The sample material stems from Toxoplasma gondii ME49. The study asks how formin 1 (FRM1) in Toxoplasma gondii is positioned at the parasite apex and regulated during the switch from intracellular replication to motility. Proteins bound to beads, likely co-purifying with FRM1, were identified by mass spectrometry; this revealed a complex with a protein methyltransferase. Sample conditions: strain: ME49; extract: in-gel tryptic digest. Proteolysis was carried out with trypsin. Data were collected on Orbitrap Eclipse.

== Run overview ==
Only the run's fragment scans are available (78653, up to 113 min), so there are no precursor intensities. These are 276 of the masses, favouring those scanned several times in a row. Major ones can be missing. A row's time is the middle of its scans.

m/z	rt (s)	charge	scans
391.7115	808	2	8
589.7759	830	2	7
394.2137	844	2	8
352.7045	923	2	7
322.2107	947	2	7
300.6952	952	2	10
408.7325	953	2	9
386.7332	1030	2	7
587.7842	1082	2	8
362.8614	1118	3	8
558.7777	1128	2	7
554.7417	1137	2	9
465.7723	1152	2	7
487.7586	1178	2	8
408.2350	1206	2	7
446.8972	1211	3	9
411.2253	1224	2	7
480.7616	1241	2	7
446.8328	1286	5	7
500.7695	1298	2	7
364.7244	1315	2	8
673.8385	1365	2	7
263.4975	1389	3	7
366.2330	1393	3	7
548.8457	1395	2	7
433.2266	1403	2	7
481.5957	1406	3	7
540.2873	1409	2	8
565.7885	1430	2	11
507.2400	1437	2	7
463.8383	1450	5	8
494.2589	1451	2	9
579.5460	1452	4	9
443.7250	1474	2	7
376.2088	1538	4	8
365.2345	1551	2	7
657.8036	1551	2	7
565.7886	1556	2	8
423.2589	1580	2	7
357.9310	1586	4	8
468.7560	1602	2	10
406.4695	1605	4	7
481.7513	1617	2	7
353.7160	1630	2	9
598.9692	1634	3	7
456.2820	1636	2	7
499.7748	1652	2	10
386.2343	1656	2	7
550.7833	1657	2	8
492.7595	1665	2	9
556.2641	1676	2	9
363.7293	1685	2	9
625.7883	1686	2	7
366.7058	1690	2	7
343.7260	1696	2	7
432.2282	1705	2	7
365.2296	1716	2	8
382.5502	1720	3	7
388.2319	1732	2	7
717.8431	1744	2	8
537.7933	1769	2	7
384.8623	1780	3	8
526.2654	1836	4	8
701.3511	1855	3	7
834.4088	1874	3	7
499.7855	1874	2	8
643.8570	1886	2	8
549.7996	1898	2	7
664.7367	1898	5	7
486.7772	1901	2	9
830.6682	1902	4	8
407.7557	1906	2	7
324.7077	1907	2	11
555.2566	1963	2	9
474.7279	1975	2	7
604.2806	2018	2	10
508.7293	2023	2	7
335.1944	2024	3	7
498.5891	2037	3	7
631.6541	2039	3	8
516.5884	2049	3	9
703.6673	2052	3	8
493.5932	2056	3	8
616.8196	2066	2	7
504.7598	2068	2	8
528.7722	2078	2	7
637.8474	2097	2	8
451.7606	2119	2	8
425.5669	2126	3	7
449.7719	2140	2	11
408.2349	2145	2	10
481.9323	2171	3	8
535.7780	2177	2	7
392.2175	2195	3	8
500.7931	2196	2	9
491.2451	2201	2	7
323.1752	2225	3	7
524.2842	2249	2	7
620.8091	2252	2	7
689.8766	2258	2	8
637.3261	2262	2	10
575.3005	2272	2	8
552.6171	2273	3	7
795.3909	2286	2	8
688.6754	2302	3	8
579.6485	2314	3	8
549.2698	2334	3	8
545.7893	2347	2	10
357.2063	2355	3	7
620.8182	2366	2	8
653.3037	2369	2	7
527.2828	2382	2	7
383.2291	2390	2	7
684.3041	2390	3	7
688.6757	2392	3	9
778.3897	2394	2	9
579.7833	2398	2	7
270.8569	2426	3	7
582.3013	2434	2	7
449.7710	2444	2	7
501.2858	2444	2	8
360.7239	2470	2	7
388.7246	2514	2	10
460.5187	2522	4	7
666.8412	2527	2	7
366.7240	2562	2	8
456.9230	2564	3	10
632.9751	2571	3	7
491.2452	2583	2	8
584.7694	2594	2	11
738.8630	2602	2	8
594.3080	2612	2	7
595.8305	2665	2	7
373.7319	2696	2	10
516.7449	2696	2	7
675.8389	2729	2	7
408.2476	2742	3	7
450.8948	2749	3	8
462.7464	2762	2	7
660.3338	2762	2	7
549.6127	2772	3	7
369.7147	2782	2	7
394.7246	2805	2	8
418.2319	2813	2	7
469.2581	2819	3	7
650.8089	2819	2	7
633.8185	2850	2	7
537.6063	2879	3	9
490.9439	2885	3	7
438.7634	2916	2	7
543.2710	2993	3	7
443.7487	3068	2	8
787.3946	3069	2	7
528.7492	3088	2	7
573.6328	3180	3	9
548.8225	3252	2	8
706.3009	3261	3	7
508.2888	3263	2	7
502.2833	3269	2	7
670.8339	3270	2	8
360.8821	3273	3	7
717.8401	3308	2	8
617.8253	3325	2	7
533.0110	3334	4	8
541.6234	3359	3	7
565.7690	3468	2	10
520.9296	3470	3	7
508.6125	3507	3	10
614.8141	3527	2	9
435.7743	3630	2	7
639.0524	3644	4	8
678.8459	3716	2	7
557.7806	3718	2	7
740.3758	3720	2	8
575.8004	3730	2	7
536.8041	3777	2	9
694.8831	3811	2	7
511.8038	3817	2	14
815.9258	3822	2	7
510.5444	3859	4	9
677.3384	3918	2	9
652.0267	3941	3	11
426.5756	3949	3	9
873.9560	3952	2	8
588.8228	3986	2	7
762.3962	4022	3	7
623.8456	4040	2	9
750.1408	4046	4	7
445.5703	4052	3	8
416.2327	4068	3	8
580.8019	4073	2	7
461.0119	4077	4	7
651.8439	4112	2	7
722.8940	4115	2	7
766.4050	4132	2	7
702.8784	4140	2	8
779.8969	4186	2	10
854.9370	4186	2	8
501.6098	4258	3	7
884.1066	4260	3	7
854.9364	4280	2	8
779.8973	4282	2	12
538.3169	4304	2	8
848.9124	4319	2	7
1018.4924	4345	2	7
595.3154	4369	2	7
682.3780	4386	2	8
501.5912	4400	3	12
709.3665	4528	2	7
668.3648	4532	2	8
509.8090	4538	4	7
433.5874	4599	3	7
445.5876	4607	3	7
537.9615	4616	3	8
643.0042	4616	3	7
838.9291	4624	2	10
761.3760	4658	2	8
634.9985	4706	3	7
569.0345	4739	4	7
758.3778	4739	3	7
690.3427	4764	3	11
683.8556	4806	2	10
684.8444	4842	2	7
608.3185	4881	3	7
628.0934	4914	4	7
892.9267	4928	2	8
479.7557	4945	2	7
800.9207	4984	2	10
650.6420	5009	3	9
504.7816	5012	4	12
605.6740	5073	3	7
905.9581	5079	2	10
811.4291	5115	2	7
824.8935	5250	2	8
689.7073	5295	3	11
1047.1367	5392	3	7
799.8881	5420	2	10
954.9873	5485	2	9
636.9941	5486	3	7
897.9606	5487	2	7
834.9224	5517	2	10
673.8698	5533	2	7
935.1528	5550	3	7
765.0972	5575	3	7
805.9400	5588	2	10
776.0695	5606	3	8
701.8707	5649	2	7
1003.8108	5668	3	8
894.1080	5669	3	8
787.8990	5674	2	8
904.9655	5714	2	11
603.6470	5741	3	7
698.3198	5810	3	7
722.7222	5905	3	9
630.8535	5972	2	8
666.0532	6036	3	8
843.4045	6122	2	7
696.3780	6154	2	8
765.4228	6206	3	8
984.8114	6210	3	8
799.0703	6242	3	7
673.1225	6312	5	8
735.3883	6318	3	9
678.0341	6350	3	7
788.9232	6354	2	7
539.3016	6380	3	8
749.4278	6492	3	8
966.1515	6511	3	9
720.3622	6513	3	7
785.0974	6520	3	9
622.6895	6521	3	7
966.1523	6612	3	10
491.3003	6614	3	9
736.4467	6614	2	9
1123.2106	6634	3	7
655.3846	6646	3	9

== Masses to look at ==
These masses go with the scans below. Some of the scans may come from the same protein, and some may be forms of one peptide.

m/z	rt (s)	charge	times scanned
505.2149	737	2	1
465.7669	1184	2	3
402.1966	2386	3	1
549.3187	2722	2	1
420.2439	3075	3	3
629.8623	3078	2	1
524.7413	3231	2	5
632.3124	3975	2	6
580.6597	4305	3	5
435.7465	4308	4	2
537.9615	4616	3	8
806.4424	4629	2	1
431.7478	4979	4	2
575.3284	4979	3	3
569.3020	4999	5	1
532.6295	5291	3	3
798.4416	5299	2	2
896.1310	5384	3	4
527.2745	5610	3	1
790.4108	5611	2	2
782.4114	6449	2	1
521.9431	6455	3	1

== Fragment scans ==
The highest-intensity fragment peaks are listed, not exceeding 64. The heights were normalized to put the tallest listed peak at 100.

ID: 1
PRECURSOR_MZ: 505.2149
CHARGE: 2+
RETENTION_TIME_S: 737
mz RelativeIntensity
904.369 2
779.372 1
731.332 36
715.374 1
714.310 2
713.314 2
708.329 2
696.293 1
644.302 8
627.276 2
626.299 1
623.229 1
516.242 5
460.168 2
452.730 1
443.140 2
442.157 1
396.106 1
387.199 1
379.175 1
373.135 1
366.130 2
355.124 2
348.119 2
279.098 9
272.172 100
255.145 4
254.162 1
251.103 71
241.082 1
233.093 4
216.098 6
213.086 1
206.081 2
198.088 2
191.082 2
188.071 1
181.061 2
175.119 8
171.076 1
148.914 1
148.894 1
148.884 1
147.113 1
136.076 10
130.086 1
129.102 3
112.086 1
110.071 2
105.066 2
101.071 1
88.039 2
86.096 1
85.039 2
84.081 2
Explained peaks: 175.119 = y1; 272.172 = y2; 387.199 = y3; 516.242 = y4; 644.302 = y5; 731.332 = y6; 279.098 = b2; 366.130 = b3; 623.229 = b5; 254.162 = y2-H2O; 255.145 = y2-NH3; 627.276 = y5-NH3; 714.310 = y6-NH3; 348.119 = b3-H2O; 88.039 = a1; 251.103 = a2; 198.088 = SQ-H2O internal; 213.086 = DP internal; 216.098 = SQ internal; 355.124 = QED-H2O internal; 373.135 = QED internal; 460.168 = SQED internal; 101.071 = imm. Q; 112.086 = imm. R-NH3; 136.076 = imm. Y
Best hit: DYSQEDPR
Match probability: 0.99

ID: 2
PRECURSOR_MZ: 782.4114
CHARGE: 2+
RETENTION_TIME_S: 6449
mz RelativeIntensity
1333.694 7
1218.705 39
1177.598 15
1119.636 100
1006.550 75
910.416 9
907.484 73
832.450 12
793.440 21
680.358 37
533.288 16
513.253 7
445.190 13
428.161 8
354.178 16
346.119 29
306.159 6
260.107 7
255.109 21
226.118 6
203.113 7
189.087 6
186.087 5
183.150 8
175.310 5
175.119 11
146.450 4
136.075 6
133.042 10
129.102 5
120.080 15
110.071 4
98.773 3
Explained peaks: 175.119 = y1; 306.159 = y2; 533.288 = y5; 680.358 = y6; 793.440 = y7; 907.484 = y8; 1006.550 = y9; 1119.636 = y10; 1218.705 = y11; 186.087 = b2; 346.119 = b3; 445.190 = b4; 428.161 = b4-NH3; 260.107 = C(+57.02)V internal; 120.080 = imm. F; 133.042 = imm. C(cam)
Best hit: ANC(+57.02)VLVNIFGGIMR
Match probability: 0.99

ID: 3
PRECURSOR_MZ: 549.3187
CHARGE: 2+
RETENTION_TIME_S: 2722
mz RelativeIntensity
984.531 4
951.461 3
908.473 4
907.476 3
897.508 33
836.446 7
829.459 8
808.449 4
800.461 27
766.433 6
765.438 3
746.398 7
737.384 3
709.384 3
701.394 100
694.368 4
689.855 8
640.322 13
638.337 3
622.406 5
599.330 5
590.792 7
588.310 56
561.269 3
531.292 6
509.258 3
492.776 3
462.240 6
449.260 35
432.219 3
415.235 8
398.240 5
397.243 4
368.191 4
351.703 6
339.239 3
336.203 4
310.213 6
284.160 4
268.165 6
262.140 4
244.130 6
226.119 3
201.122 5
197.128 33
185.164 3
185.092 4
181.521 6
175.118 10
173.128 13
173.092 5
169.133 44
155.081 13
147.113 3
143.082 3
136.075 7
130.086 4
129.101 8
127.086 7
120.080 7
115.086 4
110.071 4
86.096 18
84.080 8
Explained peaks: 175.118 = y1; 432.219 = y3; 531.292 = y4; 588.310 = y5; 701.394 = y6; 800.461 = y7; 897.508 = y8; 449.260 = y8(2+); 984.531 = y9; 492.776 = y9(2+); 201.122 = b2; 397.243 = b4; 173.128 = a2; 169.133 = PV-CO internal; 185.092 = SP internal; 197.128 = PV internal; 284.160 = SPV internal; 310.213 = PVL internal; 398.240 = LGVQ internal; 86.096 = imm. L/I
Best hit: LSPVLGVQER
Match probability: 0.99

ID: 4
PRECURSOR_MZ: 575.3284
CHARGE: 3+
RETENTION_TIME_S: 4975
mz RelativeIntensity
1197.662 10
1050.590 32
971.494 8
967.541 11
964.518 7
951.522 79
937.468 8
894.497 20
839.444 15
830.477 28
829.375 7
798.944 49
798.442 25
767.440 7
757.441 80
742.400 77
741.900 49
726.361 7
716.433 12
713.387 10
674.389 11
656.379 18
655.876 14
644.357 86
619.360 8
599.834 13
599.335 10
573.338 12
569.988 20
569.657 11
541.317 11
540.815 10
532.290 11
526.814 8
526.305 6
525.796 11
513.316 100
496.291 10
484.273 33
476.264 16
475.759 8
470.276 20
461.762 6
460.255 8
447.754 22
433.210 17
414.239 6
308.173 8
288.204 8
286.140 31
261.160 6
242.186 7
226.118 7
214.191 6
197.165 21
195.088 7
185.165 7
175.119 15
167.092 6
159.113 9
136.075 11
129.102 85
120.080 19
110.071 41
Explained peaks: 175.119 = y1; 288.204 = y2; 513.316 = y4; 644.357 = y5; 757.441 = y6; 894.497 = y7; 447.754 = y7(2+); 951.522 = y8; 476.264 = y8(2+); 1050.590 = y9; 525.796 = y9(2+); 1197.662 = y10; 599.335 = y10(2+); 655.876 = y11(2+); 713.387 = y12(2+); 741.900 = y13(2+); 798.442 = y14(2+); 242.186 = b2; 414.239 = b4; 674.389 = b6; 830.477 = b8; 967.541 = b9; 484.273 = b9(2+); 540.815 = b10(2+); 496.291 = y4-NH3; 656.379 = b6-H2O; 475.759 = b9-NH3(2+); 214.191 = a2; 569.657 = precursor-NH3(3+); 167.092 = GH-CO internal; 195.088 = GH internal; 226.118 = PQ internal; 261.160 = LF internal; 286.140 = IGD internal; 308.173 = GHL internal; 433.210 = GDLF internal; 110.071 = imm. H; 120.080 = imm. F; 541.317 = b10(2+) iso1; 569.988 = precursor-NH3(3+) iso1; 599.834 = y10(2+) iso1; 742.400 = y13(2+) iso1; 798.944 = y14(2+) iso1
Best hit: KIGDLFVGHLMPQLR
Match probability: 0.99

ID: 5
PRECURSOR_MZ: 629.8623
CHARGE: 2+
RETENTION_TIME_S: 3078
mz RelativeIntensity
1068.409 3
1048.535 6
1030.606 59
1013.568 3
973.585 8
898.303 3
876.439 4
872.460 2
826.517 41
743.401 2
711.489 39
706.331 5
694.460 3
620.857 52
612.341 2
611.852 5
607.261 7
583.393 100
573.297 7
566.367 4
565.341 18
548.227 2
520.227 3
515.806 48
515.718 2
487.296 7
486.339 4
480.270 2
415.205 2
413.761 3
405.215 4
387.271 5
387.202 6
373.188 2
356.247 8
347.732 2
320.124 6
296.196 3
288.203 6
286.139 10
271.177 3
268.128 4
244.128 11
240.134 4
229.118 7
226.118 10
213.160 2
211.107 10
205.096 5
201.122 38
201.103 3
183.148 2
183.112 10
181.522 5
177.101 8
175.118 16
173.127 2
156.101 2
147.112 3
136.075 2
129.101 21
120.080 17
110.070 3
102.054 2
Explained peaks: 175.118 = y1; 288.203 = y2; 387.271 = y3; 486.339 = y4; 583.393 = y5; 711.489 = y6; 356.247 = y6(2+); 826.517 = y7; 413.761 = y7(2+); 973.585 = y8; 487.296 = y8(2+); 1030.606 = y9; 515.806 = y9(2+); 565.341 = y10(2+); 229.118 = b2; 286.139 = b3; 872.460 = b8; 271.177 = y2-NH3; 566.367 = y5-NH3; 694.460 = y6-NH3; 347.732 = y6-NH3(2+); 1013.568 = y9-NH3; 211.107 = b2-H2O; 268.128 = b3-H2O; 102.054 = a1; 201.122 = a2; 620.857 = precursor-H2O(2+); 177.101 = GF-CO internal; 205.096 = GF internal; 213.160 = VL internal; 244.128 = DK internal; 296.196 = PVV internal; 320.124 = GFD internal; 120.080 = imm. F
Best hit: EVGFDKPVVLR
Match probability: 0.99

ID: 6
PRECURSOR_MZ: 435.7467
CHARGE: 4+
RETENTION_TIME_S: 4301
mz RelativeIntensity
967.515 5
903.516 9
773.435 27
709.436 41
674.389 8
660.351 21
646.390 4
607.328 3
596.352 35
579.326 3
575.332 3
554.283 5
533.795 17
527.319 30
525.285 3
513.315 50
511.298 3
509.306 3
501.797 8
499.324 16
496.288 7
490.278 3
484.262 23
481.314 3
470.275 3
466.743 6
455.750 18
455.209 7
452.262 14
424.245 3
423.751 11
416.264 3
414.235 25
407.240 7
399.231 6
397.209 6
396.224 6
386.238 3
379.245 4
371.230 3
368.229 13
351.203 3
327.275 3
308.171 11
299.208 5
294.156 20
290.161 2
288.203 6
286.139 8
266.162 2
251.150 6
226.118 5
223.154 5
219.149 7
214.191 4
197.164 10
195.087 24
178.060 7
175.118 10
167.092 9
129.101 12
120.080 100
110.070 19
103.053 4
Relative to scan 4, this peptide measures about 15.99 Da heavier. Shared peaks include that scan's b4, b6, y1, y2 and y4. Shifted by that mass, divided by the ion's charge: scan 4's y5 to 660.351, y6 to 773.435, y7(2+) to 455.750, y8 to 967.515, y9(2+) to 533.795.
Explained peaks: 175.118 = y1; 288.203 = y2; 416.264 = y3; 513.315 = y4; 660.351 = y5; 773.435 = y6; 455.750 = y7(2+); 967.515 = y8; 533.795 = y9(2+); 607.328 = y10(2+); 299.208 = b3; 414.235 = b4; 527.319 = b5; 674.389 = b6; 399.231 = y3-NH3; 496.288 = y4-NH3; 596.352 = y5-CH4SO; 709.436 = y6-CH4SO; 423.751 = y7-CH4SO(2+); 903.516 = y8-CH4SO; 501.797 = y9-CH4SO(2+); 525.285 = y9-NH3(2+); 575.332 = y10-CH4SO(2+); 396.224 = b4-H2O; 397.209 = b4-NH3; 509.306 = b5-H2O; 214.191 = a2; 386.238 = a4; 499.324 = a5; 646.390 = a6; 167.092 = GH-CO internal; 195.087 = GH internal; 223.154 = HL-CO internal; 226.118 = PQ internal; 251.150 = HL internal; 286.139 = IGD internal; 294.156 = VGH internal; 308.171 = GHL internal; 407.240 = VGHL internal; 455.209 = GHLM(+15.99) internal; 110.070 = imm. H; 120.080 = imm. F
Best hit: KIGDLFVGHLM(+15.99)PQLR
Match probability: 0.99

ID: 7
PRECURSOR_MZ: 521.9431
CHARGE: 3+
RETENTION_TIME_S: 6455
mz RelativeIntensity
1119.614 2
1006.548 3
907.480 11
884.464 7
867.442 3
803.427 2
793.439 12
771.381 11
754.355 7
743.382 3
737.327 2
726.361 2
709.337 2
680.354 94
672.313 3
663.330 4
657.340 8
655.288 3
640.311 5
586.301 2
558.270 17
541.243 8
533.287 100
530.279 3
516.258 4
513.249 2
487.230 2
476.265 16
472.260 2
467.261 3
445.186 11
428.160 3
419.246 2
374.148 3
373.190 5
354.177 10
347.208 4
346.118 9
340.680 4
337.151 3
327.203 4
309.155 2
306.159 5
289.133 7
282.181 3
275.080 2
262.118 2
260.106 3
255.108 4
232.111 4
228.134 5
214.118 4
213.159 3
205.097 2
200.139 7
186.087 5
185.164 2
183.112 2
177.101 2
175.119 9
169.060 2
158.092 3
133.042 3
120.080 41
Same neutral mass as scan 2, in a different charge state and at about the same time. Recurring here: that scan's b4, y1, y2, y5, y6, y7, y8 and y9.
Explained peaks: 175.119 = y1; 306.159 = y2; 419.246 = y3; 476.265 = y4; 533.287 = y5; 680.354 = y6; 340.680 = y6(2+); 793.439 = y7; 907.480 = y8; 1006.548 = y9; 186.087 = b2; 346.118 = b3; 445.186 = b4; 558.270 = b5; 657.340 = b6; 771.381 = b7; 884.464 = b8; 289.133 = y2-NH3; 663.330 = y6-NH3; 169.060 = b2-NH3; 428.160 = b4-NH3; 541.243 = b5-NH3; 640.311 = b6-NH3; 754.355 = b7-NH3; 867.442 = b8-NH3; 158.092 = a2; 530.279 = a5; 743.382 = a7; 177.101 = FG-CO internal; 185.164 = VL-CO internal; 200.139 = NI-CO internal; 205.097 = FG internal; 213.159 = VL internal; 214.118 = VN internal; 228.134 = NI internal; 232.111 = C(+57.02)V-CO internal; 260.106 = C(+57.02)V internal; 262.118 = FGG internal; 275.080 = NC(+57.02) internal; 327.203 = LVN internal; 373.190 = C(+57.02)VL internal; 374.148 = NC(+57.02)V internal; 472.260 = C(+57.02)VLV internal; 487.230 = NC(+57.02)VL internal; 120.080 = imm. F; 133.042 = imm. C(cam)
Best hit: ANC(+57.02)VLVNIFGGIMR
Match probability: 0.99

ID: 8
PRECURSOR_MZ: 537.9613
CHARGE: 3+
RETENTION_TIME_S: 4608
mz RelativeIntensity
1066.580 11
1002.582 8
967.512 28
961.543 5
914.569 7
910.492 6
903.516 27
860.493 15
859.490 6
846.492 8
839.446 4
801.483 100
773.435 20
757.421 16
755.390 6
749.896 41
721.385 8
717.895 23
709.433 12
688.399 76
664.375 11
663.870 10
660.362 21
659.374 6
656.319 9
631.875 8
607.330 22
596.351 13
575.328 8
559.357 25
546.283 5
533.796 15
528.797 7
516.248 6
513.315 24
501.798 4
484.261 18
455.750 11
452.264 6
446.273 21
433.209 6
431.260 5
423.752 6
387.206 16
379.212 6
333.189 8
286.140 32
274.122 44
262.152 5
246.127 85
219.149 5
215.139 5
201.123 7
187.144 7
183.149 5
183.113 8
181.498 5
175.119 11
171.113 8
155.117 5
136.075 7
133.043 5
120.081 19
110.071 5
Relative to scan 6, this peptide measures about 128.10 Da lighter. Recurring here: that scan's y1, y4, y6, y7(2+), y8, y9(2+) and y10(2+). Shifted by that mass: scan 6's b3 to 171.113 (b2 here), b4 to 286.140 (b3 here).
Explained peaks: 175.119 = y1; 513.315 = y4; 773.435 = y6; 910.492 = y7; 455.750 = y7(2+); 967.512 = y8; 484.261 = y8(2+); 1066.580 = y9; 533.796 = y9(2+); 607.330 = y10(2+); 663.870 = y11(2+); 721.385 = y12(2+); 749.896 = y13(2+); 171.113 = b2; 286.140 = b3; 839.446 = b8; 596.351 = y5-CH4SO; 709.433 = y6-CH4SO; 846.492 = y7-CH4SO; 423.752 = y7-CH4SO(2+); 903.516 = y8-CH4SO; 452.264 = y8-CH4SO(2+); 1002.582 = y9-CH4SO; 501.798 = y9-CH4SO(2+); 575.328 = y10-CH4SO(2+); 631.875 = y11-CH4SO(2+); 717.895 = y13-CH4SO(2+); 433.209 = GDLF internal; 110.071 = imm. H; 120.081 = imm. F; 664.375 = y11(2+) iso1
Best hit: IGDLFVGHLM(+15.99)PQLR
Match probability: 0.99

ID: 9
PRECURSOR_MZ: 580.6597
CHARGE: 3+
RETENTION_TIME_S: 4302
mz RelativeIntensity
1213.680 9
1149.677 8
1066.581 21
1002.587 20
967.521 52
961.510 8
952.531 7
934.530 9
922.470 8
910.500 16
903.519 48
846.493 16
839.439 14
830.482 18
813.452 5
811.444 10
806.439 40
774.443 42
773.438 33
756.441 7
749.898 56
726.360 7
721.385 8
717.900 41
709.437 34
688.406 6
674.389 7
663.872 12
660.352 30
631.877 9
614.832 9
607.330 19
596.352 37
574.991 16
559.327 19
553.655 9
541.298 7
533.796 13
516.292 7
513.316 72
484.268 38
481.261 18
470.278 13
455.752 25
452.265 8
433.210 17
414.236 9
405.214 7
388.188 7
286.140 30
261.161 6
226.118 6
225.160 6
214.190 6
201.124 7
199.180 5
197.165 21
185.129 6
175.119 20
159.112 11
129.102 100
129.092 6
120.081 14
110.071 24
Same neutral mass as scan 6, in a different charge state and at about the same time. Shared peaks include that scan's b6, y1, y4, y5, y6, y7(2+), y9(2+) and y10(2+).
Explained peaks: 175.119 = y1; 513.316 = y4; 660.352 = y5; 773.438 = y6; 910.500 = y7; 455.752 = y7(2+); 1066.581 = y9; 533.796 = y9(2+); 607.330 = y10(2+); 663.872 = y11(2+); 721.385 = y12(2+); 481.261 = y12(3+); 749.898 = y13(2+); 806.439 = y14(2+); 414.236 = b4; 674.389 = b6; 830.482 = b8; 484.268 = b9(2+); 596.352 = y5-CH4SO; 709.437 = y6-CH4SO; 846.493 = y7-CH4SO; 903.519 = y8-CH4SO; 1002.587 = y9-CH4SO; 631.877 = y11-CH4SO(2+); 717.900 = y13-CH4SO(2+); 774.443 = y14-CH4SO(2+); 225.160 = b2-NH3; 813.452 = b8-NH3; 214.190 = a2; 559.327 = precursor-CH4SO(3+); 226.118 = PQ internal; 261.161 = LF internal; 286.140 = IGD internal; 433.210 = GDLF internal; 110.071 = imm. H; 120.081 = imm. F
Best hit: KIGDLFVGHLM(+15.99)PQLR
Match probability: 0.99

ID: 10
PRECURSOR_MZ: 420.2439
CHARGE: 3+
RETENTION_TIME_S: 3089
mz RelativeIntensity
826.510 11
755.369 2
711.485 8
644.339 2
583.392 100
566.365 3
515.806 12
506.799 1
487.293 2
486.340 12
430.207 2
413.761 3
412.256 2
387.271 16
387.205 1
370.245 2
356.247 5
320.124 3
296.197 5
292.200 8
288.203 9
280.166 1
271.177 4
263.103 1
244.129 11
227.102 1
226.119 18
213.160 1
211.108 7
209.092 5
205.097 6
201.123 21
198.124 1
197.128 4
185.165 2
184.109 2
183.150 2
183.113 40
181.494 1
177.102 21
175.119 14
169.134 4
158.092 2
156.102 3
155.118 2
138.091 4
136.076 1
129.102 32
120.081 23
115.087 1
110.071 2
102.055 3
Same neutral mass as scan 5, in a different charge state and at about the same time. Shared peaks include scan 5's y4, y5, y6, y6(2+), y7, y7(2+), y8(2+) and y9(2+).
Explained peaks: 175.119 = y1; 288.203 = y2; 387.271 = y3; 486.340 = y4; 583.392 = y5; 292.200 = y5(2+); 711.485 = y6; 356.247 = y6(2+); 826.510 = y7; 413.761 = y7(2+); 487.293 = y8(2+); 515.806 = y9(2+); 158.092 = y1-NH3; 271.177 = y2-NH3; 370.245 = y3-NH3; 566.365 = y5-NH3; 506.799 = y9-H2O(2+); 211.108 = b2-H2O; 755.369 = b7-H2O; 102.055 = a1; 201.123 = a2; 169.134 = PV-CO internal; 177.102 = GF-CO internal; 185.165 = VL-CO internal; 197.128 = PV internal; 205.097 = GF internal; 213.160 = VL internal; 244.129 = DK internal; 263.103 = FD internal; 296.197 = PVV internal; 320.124 = GFD internal; 120.081 = imm. F
Best hit: EVGFDKPVVLR
Match probability: 0.99

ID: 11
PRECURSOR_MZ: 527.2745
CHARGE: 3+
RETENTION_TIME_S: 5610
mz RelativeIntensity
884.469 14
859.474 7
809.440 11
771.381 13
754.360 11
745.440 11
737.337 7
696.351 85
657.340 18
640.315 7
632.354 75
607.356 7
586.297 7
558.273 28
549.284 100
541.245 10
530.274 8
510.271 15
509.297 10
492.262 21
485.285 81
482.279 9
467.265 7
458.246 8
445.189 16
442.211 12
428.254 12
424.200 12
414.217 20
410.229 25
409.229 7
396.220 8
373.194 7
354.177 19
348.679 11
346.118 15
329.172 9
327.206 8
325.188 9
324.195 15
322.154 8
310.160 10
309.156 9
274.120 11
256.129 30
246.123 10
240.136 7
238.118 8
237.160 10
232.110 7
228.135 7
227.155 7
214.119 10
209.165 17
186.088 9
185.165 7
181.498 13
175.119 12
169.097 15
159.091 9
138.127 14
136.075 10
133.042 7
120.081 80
Against scan 2, the neutral mass is about 15.99 Da heavier. Shared peaks include that scan's b2, b3, b4 and y1. Moved by the same mass: scan 2's y2 to 322.154, y5 to 549.284, y6 to 696.351, y7 to 809.440.
Explained peaks: 175.119 = y1; 322.154 = y2; 492.262 = y4; 549.284 = y5; 696.351 = y6; 348.679 = y6(2+); 809.440 = y7; 186.088 = b2; 346.118 = b3; 445.189 = b4; 558.273 = b5; 657.340 = b6; 771.381 = b7; 884.469 = b8; 238.118 = y4-NH3(2+); 485.285 = y5-CH4SO; 632.354 = y6-CH4SO; 745.440 = y7-CH4SO; 541.245 = b5-NH3; 640.315 = b6-NH3; 754.360 = b7-NH3; 530.274 = a5; 214.119 = VN internal; 228.135 = NI internal; 327.206 = LVN internal; 373.194 = C(+57.02)VL internal; 120.081 = imm. F; 133.042 = imm. C(cam)
Best hit: ANC(+57.02)VLVNIFGGIM(+15.99)R
Match probability: 0.99

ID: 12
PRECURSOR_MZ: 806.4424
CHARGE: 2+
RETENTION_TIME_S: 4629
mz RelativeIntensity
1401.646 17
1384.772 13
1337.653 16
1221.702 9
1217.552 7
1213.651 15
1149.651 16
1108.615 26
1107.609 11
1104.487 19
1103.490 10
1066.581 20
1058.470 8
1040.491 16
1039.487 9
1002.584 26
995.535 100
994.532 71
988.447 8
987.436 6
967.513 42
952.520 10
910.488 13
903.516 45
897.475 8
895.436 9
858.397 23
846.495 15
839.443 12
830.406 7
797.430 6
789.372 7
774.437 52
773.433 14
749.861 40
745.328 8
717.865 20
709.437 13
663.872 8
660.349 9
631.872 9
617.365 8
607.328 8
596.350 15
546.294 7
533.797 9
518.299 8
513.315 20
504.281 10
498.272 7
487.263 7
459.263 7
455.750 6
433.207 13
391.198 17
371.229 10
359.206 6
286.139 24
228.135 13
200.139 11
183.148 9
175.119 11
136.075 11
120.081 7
The same neutral mass as scan 8, at another charge and at about the same time. The peaks in common include scan 8's y6, y7, y7(2+), y8, y9, y9(2+), y10(2+) and y11(2+).
Explained peaks: 175.119 = y1; 513.315 = y4; 660.349 = y5; 773.433 = y6; 910.488 = y7; 455.750 = y7(2+); 967.513 = y8; 1066.581 = y9; 533.797 = y9(2+); 1213.651 = y10; 607.328 = y10(2+); 663.872 = y11(2+); 286.139 = b3; 546.294 = b5; 839.443 = b8; 952.520 = b9; 596.350 = y5-CH4SO; 709.437 = y6-CH4SO; 846.495 = y7-CH4SO; 903.516 = y8-CH4SO; 1002.584 = y9-CH4SO; 1149.651 = y10-CH4SO; 631.872 = y11-CH4SO(2+); 518.299 = a5; 774.437 = precursor-CH4SO(2+); 797.430 = precursor-H2O(2+); 433.207 = GDLF internal; 120.081 = imm. F
Best hit: IGDLFVGHLM(+15.99)PQLR
Match probability: 0.90

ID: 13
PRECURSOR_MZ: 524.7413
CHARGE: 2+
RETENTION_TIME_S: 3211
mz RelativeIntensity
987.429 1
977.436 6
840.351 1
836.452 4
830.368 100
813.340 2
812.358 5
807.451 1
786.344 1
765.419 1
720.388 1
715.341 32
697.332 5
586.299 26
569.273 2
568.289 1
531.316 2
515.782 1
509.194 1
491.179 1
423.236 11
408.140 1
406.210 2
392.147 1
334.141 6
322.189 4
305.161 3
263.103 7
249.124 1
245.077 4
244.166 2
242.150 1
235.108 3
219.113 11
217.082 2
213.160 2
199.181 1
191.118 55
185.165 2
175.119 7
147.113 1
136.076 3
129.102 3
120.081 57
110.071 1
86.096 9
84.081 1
Explained peaks: 175.119 = y1; 322.189 = y2; 423.236 = y3; 586.299 = y4; 715.341 = y5; 830.368 = y6; 977.436 = y7; 219.113 = b2; 334.141 = b3; 305.161 = y2-NH3; 406.210 = y3-NH3; 568.289 = y4-H2O; 569.273 = y4-NH3; 697.332 = y5-H2O; 812.358 = y6-H2O; 813.340 = y6-NH3; 191.118 = a2; 217.082 = DE-CO internal; 235.108 = FD-CO internal; 245.077 = DE internal; 249.124 = TF internal; 263.103 = FD internal; 392.147 = FDE internal; 408.140 = DEY internal; 120.081 = imm. F; 136.076 = imm. Y
Best hit: AFDEYTFR
Match probability: 0.99

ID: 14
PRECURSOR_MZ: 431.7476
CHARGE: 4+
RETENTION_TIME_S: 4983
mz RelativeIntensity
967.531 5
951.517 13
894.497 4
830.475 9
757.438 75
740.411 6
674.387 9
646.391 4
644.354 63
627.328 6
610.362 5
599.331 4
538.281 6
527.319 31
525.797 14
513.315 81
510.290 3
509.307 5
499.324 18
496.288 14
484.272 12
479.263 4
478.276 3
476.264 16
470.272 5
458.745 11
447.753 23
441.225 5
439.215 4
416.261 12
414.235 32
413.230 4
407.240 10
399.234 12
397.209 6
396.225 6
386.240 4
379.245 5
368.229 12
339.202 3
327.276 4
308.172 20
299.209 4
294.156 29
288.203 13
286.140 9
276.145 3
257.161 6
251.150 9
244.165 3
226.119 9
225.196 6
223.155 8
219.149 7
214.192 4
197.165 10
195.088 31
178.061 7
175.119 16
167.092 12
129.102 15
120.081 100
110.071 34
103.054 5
The same neutral mass as scan 4, in a different charge state and at about the same time. Recurring here: that scan's y5, y6, y7, y7(2+), y8, y8(2+), y9(2+) and y10(2+).
Explained peaks: 175.119 = y1; 288.203 = y2; 416.261 = y3; 513.315 = y4; 257.161 = y4(2+); 644.354 = y5; 757.438 = y6; 894.497 = y7; 447.753 = y7(2+); 951.517 = y8; 476.264 = y8(2+); 525.797 = y9(2+); 599.331 = y10(2+); 299.209 = b3; 414.235 = b4; 527.319 = b5; 674.387 = b6; 830.475 = b8; 967.531 = b9; 484.272 = b9(2+); 399.234 = y3-NH3; 496.288 = y4-NH3; 627.328 = y5-NH3; 740.411 = y6-NH3; 396.225 = b4-H2O; 397.209 = b4-NH3; 509.307 = b5-H2O; 510.290 = b5-NH3; 214.192 = a2; 386.240 = a4; 499.324 = a5; 646.391 = a6; 167.092 = GH-CO internal; 195.088 = GH internal; 223.155 = HL-CO internal; 226.119 = PQ internal; 251.150 = HL internal; 286.140 = IGD internal; 294.156 = VGH internal; 308.172 = GHL internal; 339.202 = PQL internal; 407.240 = VGHL internal; 439.215 = GHLM internal; 441.225 = FVGH internal; 110.071 = imm. H; 120.081 = imm. F
Best hit: KIGDLFVGHLMPQLR
Match probability: 0.99

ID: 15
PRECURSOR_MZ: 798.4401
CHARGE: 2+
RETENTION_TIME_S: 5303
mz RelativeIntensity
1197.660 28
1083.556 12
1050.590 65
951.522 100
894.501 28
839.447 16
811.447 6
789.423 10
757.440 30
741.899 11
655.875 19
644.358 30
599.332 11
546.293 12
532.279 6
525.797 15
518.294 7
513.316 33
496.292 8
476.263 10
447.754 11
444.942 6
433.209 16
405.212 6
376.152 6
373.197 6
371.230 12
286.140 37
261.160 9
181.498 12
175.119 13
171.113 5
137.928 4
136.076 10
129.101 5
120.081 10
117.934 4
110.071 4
Against scan 8, the neutral mass is about 16.00 Da lighter. Shared peaks include that scan's b2, b3, b8, y1 and y4. Moved by the same mass, divided by the ion's charge: that scan's y6 to 757.440, y7 to 894.501, y7(2+) to 447.754, y8 to 951.522, y8(2+) to 476.263.
Explained peaks: 175.119 = y1; 513.316 = y4; 644.358 = y5; 757.440 = y6; 894.501 = y7; 447.754 = y7(2+); 951.522 = y8; 476.263 = y8(2+); 1050.590 = y9; 525.797 = y9(2+); 1197.660 = y10; 599.332 = y10(2+); 655.875 = y11(2+); 741.899 = y13(2+); 171.113 = b2; 286.140 = b3; 546.293 = b5; 839.447 = b8; 496.292 = y4-NH3; 811.447 = a8; 261.160 = LF internal; 433.209 = GDLF internal; 110.071 = imm. H; 120.081 = imm. F
Best hit: IGDLFVGHLMPQLR
Match probability: 0.99

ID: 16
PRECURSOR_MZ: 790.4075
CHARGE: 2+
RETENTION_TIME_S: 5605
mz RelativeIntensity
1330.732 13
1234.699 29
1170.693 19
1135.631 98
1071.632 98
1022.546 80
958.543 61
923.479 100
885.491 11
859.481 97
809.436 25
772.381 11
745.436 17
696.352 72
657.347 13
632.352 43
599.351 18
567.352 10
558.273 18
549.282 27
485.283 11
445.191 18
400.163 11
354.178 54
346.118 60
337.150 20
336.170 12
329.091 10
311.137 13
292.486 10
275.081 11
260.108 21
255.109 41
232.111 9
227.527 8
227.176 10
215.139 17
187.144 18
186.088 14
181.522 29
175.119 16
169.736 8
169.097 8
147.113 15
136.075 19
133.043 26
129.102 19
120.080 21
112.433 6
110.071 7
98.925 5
The same neutral mass as scan 11, at another charge and at about the same time. The peaks in common include that scan's b3, b4, b5, b6, y1, y5, y6 and y7.
Explained peaks: 175.119 = y1; 549.282 = y5; 696.352 = y6; 809.436 = y7; 923.479 = y8; 1022.546 = y9; 1135.631 = y10; 1234.699 = y11; 186.088 = b2; 346.118 = b3; 445.191 = b4; 558.273 = b5; 657.347 = b6; 485.283 = y5-CH4SO; 632.352 = y6-CH4SO; 745.436 = y7-CH4SO; 859.481 = y8-CH4SO; 958.543 = y9-CH4SO; 1071.632 = y10-CH4SO; 1330.732 = y12-CH4SO; 329.091 = b3-NH3; 232.111 = C(+57.02)V-CO internal; 260.108 = C(+57.02)V internal; 275.081 = NC(+57.02) internal; 120.080 = imm. F; 133.043 = imm. C(cam)
Best hit: ANC(+57.02)VLVNIFGGIM(+15.99)R
Match probability: 0.99

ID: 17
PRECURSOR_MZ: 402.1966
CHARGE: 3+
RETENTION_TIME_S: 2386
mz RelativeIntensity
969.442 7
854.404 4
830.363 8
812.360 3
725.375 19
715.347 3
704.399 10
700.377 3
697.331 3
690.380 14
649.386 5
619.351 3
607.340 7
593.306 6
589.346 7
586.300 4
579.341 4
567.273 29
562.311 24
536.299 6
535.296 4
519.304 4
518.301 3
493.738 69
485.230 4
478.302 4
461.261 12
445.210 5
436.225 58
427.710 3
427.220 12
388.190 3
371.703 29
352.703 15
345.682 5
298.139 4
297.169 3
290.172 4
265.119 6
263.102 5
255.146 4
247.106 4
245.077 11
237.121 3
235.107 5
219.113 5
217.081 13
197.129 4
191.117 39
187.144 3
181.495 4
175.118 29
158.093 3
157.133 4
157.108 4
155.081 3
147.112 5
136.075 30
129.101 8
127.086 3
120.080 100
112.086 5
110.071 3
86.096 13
Compared with scan 13, the neutral mass is about 156.10 Da heavier. The peaks in common include that scan's b2 and y1. Shifted by that mass: scan 13's y3 to 579.341 (y4 here).
Explained peaks: 175.118 = y1; 579.341 = y4; 290.172 = y4(2+); 371.703 = y5(2+); 436.225 = y6(2+); 493.738 = y7(2+); 567.273 = y8(2+); 219.113 = b2; 157.108 = y1-H2O; 158.093 = y1-NH3; 461.261 = y3-NH3; 562.311 = y4-NH3; 725.375 = y5-NH3; 427.220 = y6-H2O(2+); 427.710 = y6-NH3(2+); 969.442 = y7-NH3; 485.230 = y7-NH3(2+); 191.117 = a2; 217.081 = DE-CO internal; 235.107 = FD-CO internal; 237.121 = YT-CO internal; 245.077 = DE internal; 247.106 = YT-H2O internal; 263.102 = FD internal; 265.119 = YT internal; 112.086 = imm. R-NH3; 120.080 = imm. F; 136.075 = imm. Y
Best hit: AFDEYTFRR
Match probability: 0.99

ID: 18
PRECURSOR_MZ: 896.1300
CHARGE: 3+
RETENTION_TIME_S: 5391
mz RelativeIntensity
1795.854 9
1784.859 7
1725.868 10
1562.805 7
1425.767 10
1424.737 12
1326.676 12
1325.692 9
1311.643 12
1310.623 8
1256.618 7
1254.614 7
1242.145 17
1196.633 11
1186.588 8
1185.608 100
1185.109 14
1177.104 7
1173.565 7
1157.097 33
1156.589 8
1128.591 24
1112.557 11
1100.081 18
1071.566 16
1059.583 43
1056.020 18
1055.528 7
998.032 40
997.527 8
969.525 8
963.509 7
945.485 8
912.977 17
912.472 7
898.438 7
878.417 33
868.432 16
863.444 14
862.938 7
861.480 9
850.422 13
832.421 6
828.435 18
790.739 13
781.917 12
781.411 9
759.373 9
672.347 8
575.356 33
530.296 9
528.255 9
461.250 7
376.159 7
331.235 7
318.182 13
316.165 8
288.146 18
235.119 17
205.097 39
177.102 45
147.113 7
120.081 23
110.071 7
Explained peaks: 147.113 = y1; 331.235 = y3; 575.356 = y5; 861.480 = y8; 1059.583 = y10; 530.296 = y10(2+); 1196.633 = y11; 1325.692 = y12; 1424.737 = y13; 781.411 = y14(2+); 912.472 = y16(2+); 997.527 = y18(2+); 1156.589 = y22(2+); 1185.109 = y23(2+); 205.097 = b2; 318.182 = b3; 863.444 = b10; 862.938 = b17(2+); 528.255 = b7-H2O; 672.347 = b14-H2O(2+); 177.102 = a2; 316.165 = PFA internal; 110.071 = imm. H; 120.081 = imm. F; 781.917 = y14(2+) iso1
Best hit: GFLGGGGFGLVYHVEHPTTGQPFALK
Match probability: 0.99

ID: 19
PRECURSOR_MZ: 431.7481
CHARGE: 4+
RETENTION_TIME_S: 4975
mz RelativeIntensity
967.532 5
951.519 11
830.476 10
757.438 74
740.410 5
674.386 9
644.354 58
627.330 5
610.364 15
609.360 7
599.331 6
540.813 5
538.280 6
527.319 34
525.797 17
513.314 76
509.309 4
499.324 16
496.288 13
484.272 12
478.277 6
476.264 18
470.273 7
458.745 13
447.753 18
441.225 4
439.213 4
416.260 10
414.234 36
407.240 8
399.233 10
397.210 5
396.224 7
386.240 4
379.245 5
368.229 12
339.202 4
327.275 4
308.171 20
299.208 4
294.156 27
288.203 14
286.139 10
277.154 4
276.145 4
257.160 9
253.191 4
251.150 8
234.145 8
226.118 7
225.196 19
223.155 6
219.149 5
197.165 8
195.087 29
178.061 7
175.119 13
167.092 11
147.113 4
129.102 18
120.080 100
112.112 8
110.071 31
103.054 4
The same neutral mass as scan 4, in a different charge state and at about the same time. Shared peaks include that scan's y4, y5, y6, y7(2+), y8, y8(2+), y9(2+) and y10(2+).
Explained peaks: 175.119 = y1; 288.203 = y2; 416.260 = y3; 513.314 = y4; 257.160 = y4(2+); 644.354 = y5; 757.438 = y6; 447.753 = y7(2+); 951.519 = y8; 476.264 = y8(2+); 525.797 = y9(2+); 599.331 = y10(2+); 299.208 = b3; 414.234 = b4; 527.319 = b5; 674.386 = b6; 830.476 = b8; 967.532 = b9; 484.272 = b9(2+); 540.813 = b10(2+); 399.233 = y3-NH3; 496.288 = y4-NH3; 627.330 = y5-NH3; 740.410 = y6-NH3; 396.224 = b4-H2O; 397.210 = b4-NH3; 509.309 = b5-H2O; 386.240 = a4; 499.324 = a5; 167.092 = GH-CO internal; 195.087 = GH internal; 223.155 = HL-CO internal; 226.118 = PQ internal; 251.150 = HL internal; 286.139 = IGD internal; 294.156 = VGH internal; 308.171 = GHL internal; 339.202 = PQL internal; 407.240 = VGHL internal; 439.213 = GHLM internal; 441.225 = FVGH internal; 110.071 = imm. H; 120.080 = imm. F
Best hit: KIGDLFVGHLMPQLR
Match probability: 0.99

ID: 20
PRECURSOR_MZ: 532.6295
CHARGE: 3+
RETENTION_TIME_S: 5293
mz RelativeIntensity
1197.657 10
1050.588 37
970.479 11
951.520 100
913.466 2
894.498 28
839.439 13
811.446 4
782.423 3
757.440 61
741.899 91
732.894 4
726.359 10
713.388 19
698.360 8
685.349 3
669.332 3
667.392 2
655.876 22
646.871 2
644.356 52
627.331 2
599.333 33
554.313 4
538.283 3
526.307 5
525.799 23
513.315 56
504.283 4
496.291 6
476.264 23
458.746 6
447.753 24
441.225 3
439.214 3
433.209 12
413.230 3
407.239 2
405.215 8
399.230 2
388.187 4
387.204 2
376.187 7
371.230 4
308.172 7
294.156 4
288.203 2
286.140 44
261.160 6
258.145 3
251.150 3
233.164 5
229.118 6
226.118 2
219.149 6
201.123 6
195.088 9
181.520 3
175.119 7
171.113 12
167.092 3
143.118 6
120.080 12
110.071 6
Same neutral mass as scan 15, in a different charge state and at about the same time. The peaks in common include that scan's y8, y8(2+), y9, y9(2+), y10, y10(2+), y11(2+) and y13(2+).
Explained peaks: 175.119 = y1; 288.203 = y2; 513.315 = y4; 644.356 = y5; 757.440 = y6; 894.498 = y7; 447.753 = y7(2+); 951.520 = y8; 476.264 = y8(2+); 1050.588 = y9; 525.799 = y9(2+); 1197.657 = y10; 599.333 = y10(2+); 655.876 = y11(2+); 713.388 = y12(2+); 741.899 = y13(2+); 171.113 = b2; 286.140 = b3; 839.439 = b8; 496.291 = y4-NH3; 627.331 = y5-NH3; 732.894 = y13-H2O(2+); 143.118 = a2; 258.145 = a3; 811.446 = a8; 167.092 = GH-CO internal; 195.088 = GH internal; 201.123 = DL-CO internal; 226.118 = PQ internal; 229.118 = DL internal; 233.164 = LF-CO internal; 251.150 = HL internal; 261.160 = LF internal; 294.156 = VGH internal; 308.172 = GHL internal; 376.187 = DLF internal; 407.239 = VGHL internal; 433.209 = GDLF internal; 439.214 = GHLM internal; 441.225 = FVGH internal; 110.071 = imm. H; 120.080 = imm. F
Best hit: IGDLFVGHLMPQLR
Match probability: 0.99

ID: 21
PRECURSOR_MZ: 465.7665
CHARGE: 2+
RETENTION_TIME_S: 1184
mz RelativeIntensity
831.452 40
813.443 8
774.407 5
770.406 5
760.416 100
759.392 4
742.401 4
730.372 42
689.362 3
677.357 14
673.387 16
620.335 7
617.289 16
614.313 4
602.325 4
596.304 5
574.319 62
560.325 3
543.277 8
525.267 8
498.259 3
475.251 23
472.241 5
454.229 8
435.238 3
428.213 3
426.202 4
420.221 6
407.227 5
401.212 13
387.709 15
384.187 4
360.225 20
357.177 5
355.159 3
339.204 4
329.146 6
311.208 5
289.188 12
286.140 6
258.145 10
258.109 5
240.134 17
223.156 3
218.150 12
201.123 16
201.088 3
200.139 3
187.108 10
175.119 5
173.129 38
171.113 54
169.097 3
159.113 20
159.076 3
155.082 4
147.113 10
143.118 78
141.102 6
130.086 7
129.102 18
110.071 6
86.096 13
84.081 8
Explained peaks: 147.113 = y1; 218.150 = y2; 289.188 = y3; 360.225 = y4; 475.251 = y5; 574.319 = y6; 673.387 = y7; 760.416 = y8; 831.452 = y9; 171.113 = b2; 258.145 = b3; 129.102 = y1-H2O; 130.086 = y1-NH3; 200.139 = y2-H2O; 201.123 = y2-NH3; 813.443 = y9-H2O; 407.227 = y9-H2O(2+); 240.134 = b3-H2O; 339.204 = b4-H2O; 143.118 = a2; 159.076 = AS internal; 159.113 = SV-CO internal; 169.097 = SV-H2O internal; 187.108 = SV internal; 258.109 = DAA internal; 286.140 = VDA internal; 329.146 = DAAA internal; 357.177 = VDAA internal; 84.081 = imm. K-NH3
Best hit: VASVVDAAAK
Match probability: 0.99

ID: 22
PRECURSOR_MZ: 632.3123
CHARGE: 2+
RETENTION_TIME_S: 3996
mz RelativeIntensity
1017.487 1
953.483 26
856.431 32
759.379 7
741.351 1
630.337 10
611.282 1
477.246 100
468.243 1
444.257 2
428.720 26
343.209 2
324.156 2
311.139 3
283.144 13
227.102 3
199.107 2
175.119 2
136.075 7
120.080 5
Explained peaks: 175.119 = y1; 343.209 = y3; 444.257 = y4; 630.337 = y5; 759.379 = y6; 856.431 = y7; 428.720 = y7(2+); 953.483 = y8; 477.246 = y8(2+); 311.139 = b2; 468.243 = y8-H2O(2+); 283.144 = a2; 199.107 = TP internal; 227.102 = PE internal; 324.156 = PPE internal; 611.282 = PPEWT internal; 120.080 = imm. F; 136.075 = imm. Y
Best hit: YFPPEWTPAR
Match probability: 0.99

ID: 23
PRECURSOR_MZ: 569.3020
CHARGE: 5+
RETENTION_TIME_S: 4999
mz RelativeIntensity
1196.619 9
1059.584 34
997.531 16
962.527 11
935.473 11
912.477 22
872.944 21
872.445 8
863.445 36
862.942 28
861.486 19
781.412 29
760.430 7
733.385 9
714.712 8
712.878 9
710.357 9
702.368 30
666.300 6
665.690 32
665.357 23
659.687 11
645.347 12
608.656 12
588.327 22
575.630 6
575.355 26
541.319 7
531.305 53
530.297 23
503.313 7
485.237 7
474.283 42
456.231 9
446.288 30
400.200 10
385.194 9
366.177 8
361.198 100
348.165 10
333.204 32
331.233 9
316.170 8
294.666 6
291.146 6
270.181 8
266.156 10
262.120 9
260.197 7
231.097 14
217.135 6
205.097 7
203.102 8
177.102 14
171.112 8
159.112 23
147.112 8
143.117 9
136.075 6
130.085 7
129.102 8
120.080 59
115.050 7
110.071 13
Against scan 18, this peptide measures about 156.11 Da heavier. Recurring here: scan 18's y3, y5, y8, y10, y10(2+), y14(2+), y16(2+) and y18(2+). Moved by the same mass: scan 18's b2 to 361.198 (b3 here), b3 to 474.283 (b4 here).
Explained peaks: 147.112 = y1; 260.197 = y2; 331.233 = y3; 575.355 = y5; 760.430 = y7; 861.486 = y8; 962.527 = y9; 1059.584 = y10; 530.297 = y10(2+); 712.878 = y13(2+); 781.412 = y14(2+); 862.942 = y15(2+); 575.630 = y15(3+); 912.477 = y16(2+); 608.656 = y16(3+); 997.531 = y18(2+); 665.357 = y18(3+); 733.385 = y20(3+); 361.198 = b3; 474.283 = b4; 531.305 = b5; 266.156 = b5(2+); 588.327 = b6; 294.666 = b6(2+); 645.347 = b7; 702.368 = b8; 129.102 = y1-H2O; 130.085 = y1-NH3; 333.204 = a3; 446.288 = a4; 503.313 = a5; 115.050 = GG internal; 143.117 = LG-CO internal; 171.112 = LG internal; 177.102 = GF-CO internal; 203.102 = TT internal; 205.097 = GF internal; 262.120 = GGF internal; 270.181 = GLV internal; 348.165 = HVE-H2O internal; 366.177 = HVE internal; 400.200 = VYH internal; 485.237 = PTTGQ internal; 110.071 = imm. H; 120.080 = imm. F; 136.075 = imm. Y; 665.690 = y18(3+) iso1; 863.445 = y15(2+) iso1
Best hit: RGFLGGGGFGLVYHVEHPTTGQPFALK
Match probability: 0.99

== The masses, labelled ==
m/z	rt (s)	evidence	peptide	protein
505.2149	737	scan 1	DYSQEDPR	Succinate--CoA ligase [ADP-forming] subunit beta, mitochondrial (A0A125YHZ4)
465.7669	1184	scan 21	VASVVDAAAK	Succinate--CoA ligase [ADP-forming] subunit beta, mitochondrial (A0A125YHZ4)
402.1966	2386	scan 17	AFDEYTFRR	rop17
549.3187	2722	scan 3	LSPVLGVQER	rop17
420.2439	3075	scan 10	EVGFDKPVVLR	Succinate--CoA ligase [ADP-forming] subunit beta, mitochondrial (A0A125YHZ4)
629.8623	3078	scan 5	EVGFDKPVVLR	Succinate--CoA ligase [ADP-forming] subunit beta, mitochondrial (A0A125YHZ4)
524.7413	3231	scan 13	AFDEYTFR	rop17
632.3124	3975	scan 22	YFPPEWTPAR	rop17
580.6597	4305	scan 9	KIGDLFVGHLM(+15.99)PQLR	rop17
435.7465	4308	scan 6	KIGDLFVGHLM(+15.99)PQLR	rop17
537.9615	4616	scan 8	IGDLFVGHLM(+15.99)PQLR	rop17
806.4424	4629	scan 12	IGDLFVGHLM(+15.99)PQLR	rop17
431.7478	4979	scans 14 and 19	KIGDLFVGHLMPQLR	rop17
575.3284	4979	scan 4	KIGDLFVGHLMPQLR	rop17
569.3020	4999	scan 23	RGFLGGGGFGLVYHVEHPTTGQPFALK	rop17
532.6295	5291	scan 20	IGDLFVGHLMPQLR	rop17
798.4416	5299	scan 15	IGDLFVGHLMPQLR	rop17
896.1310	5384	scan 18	GFLGGGGFGLVYHVEHPTTGQPFALK	rop17
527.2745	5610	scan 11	ANC(+57.02)VLVNIFGGIM(+15.99)R	Succinate--CoA ligase [ADP-forming] subunit beta, mitochondrial (A0A125YHZ4)
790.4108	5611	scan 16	ANC(+57.02)VLVNIFGGIM(+15.99)R	Succinate--CoA ligase [ADP-forming] subunit beta, mitochondrial (A0A125YHZ4)
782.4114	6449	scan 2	ANC(+57.02)VLVNIFGGIMR	Succinate--CoA ligase [ADP-forming] subunit beta, mitochondrial (A0A125YHZ4)
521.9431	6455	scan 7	ANC(+57.02)VLVNIFGGIMR	Succinate--CoA ligase [ADP-forming] subunit beta, mitochondrial (A0A125YHZ4)

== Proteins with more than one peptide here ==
- Scans 1, 2, 5, 7, 10, 11, 16 and 21: 4 peptides of Succinate--CoA ligase [ADP-forming] subunit beta, mitochondrial (TGME49_309752, A0A125YHZ4). These scans cover residues 322-329, 399-412, 426-436 and 479-488 of its 498 residues.
- Scans 3, 4, 6, 8, 9, 12, 13, 14, 15, 17, 18, 19, 20, 22 and 23: 8 peptides of Serine/threonine-protein kinase ROP17 (rop17, Q2PAY3). These scans cover residues 112-121, 141-149, 191-205, 286-312 and 340-349 of its 608 residues.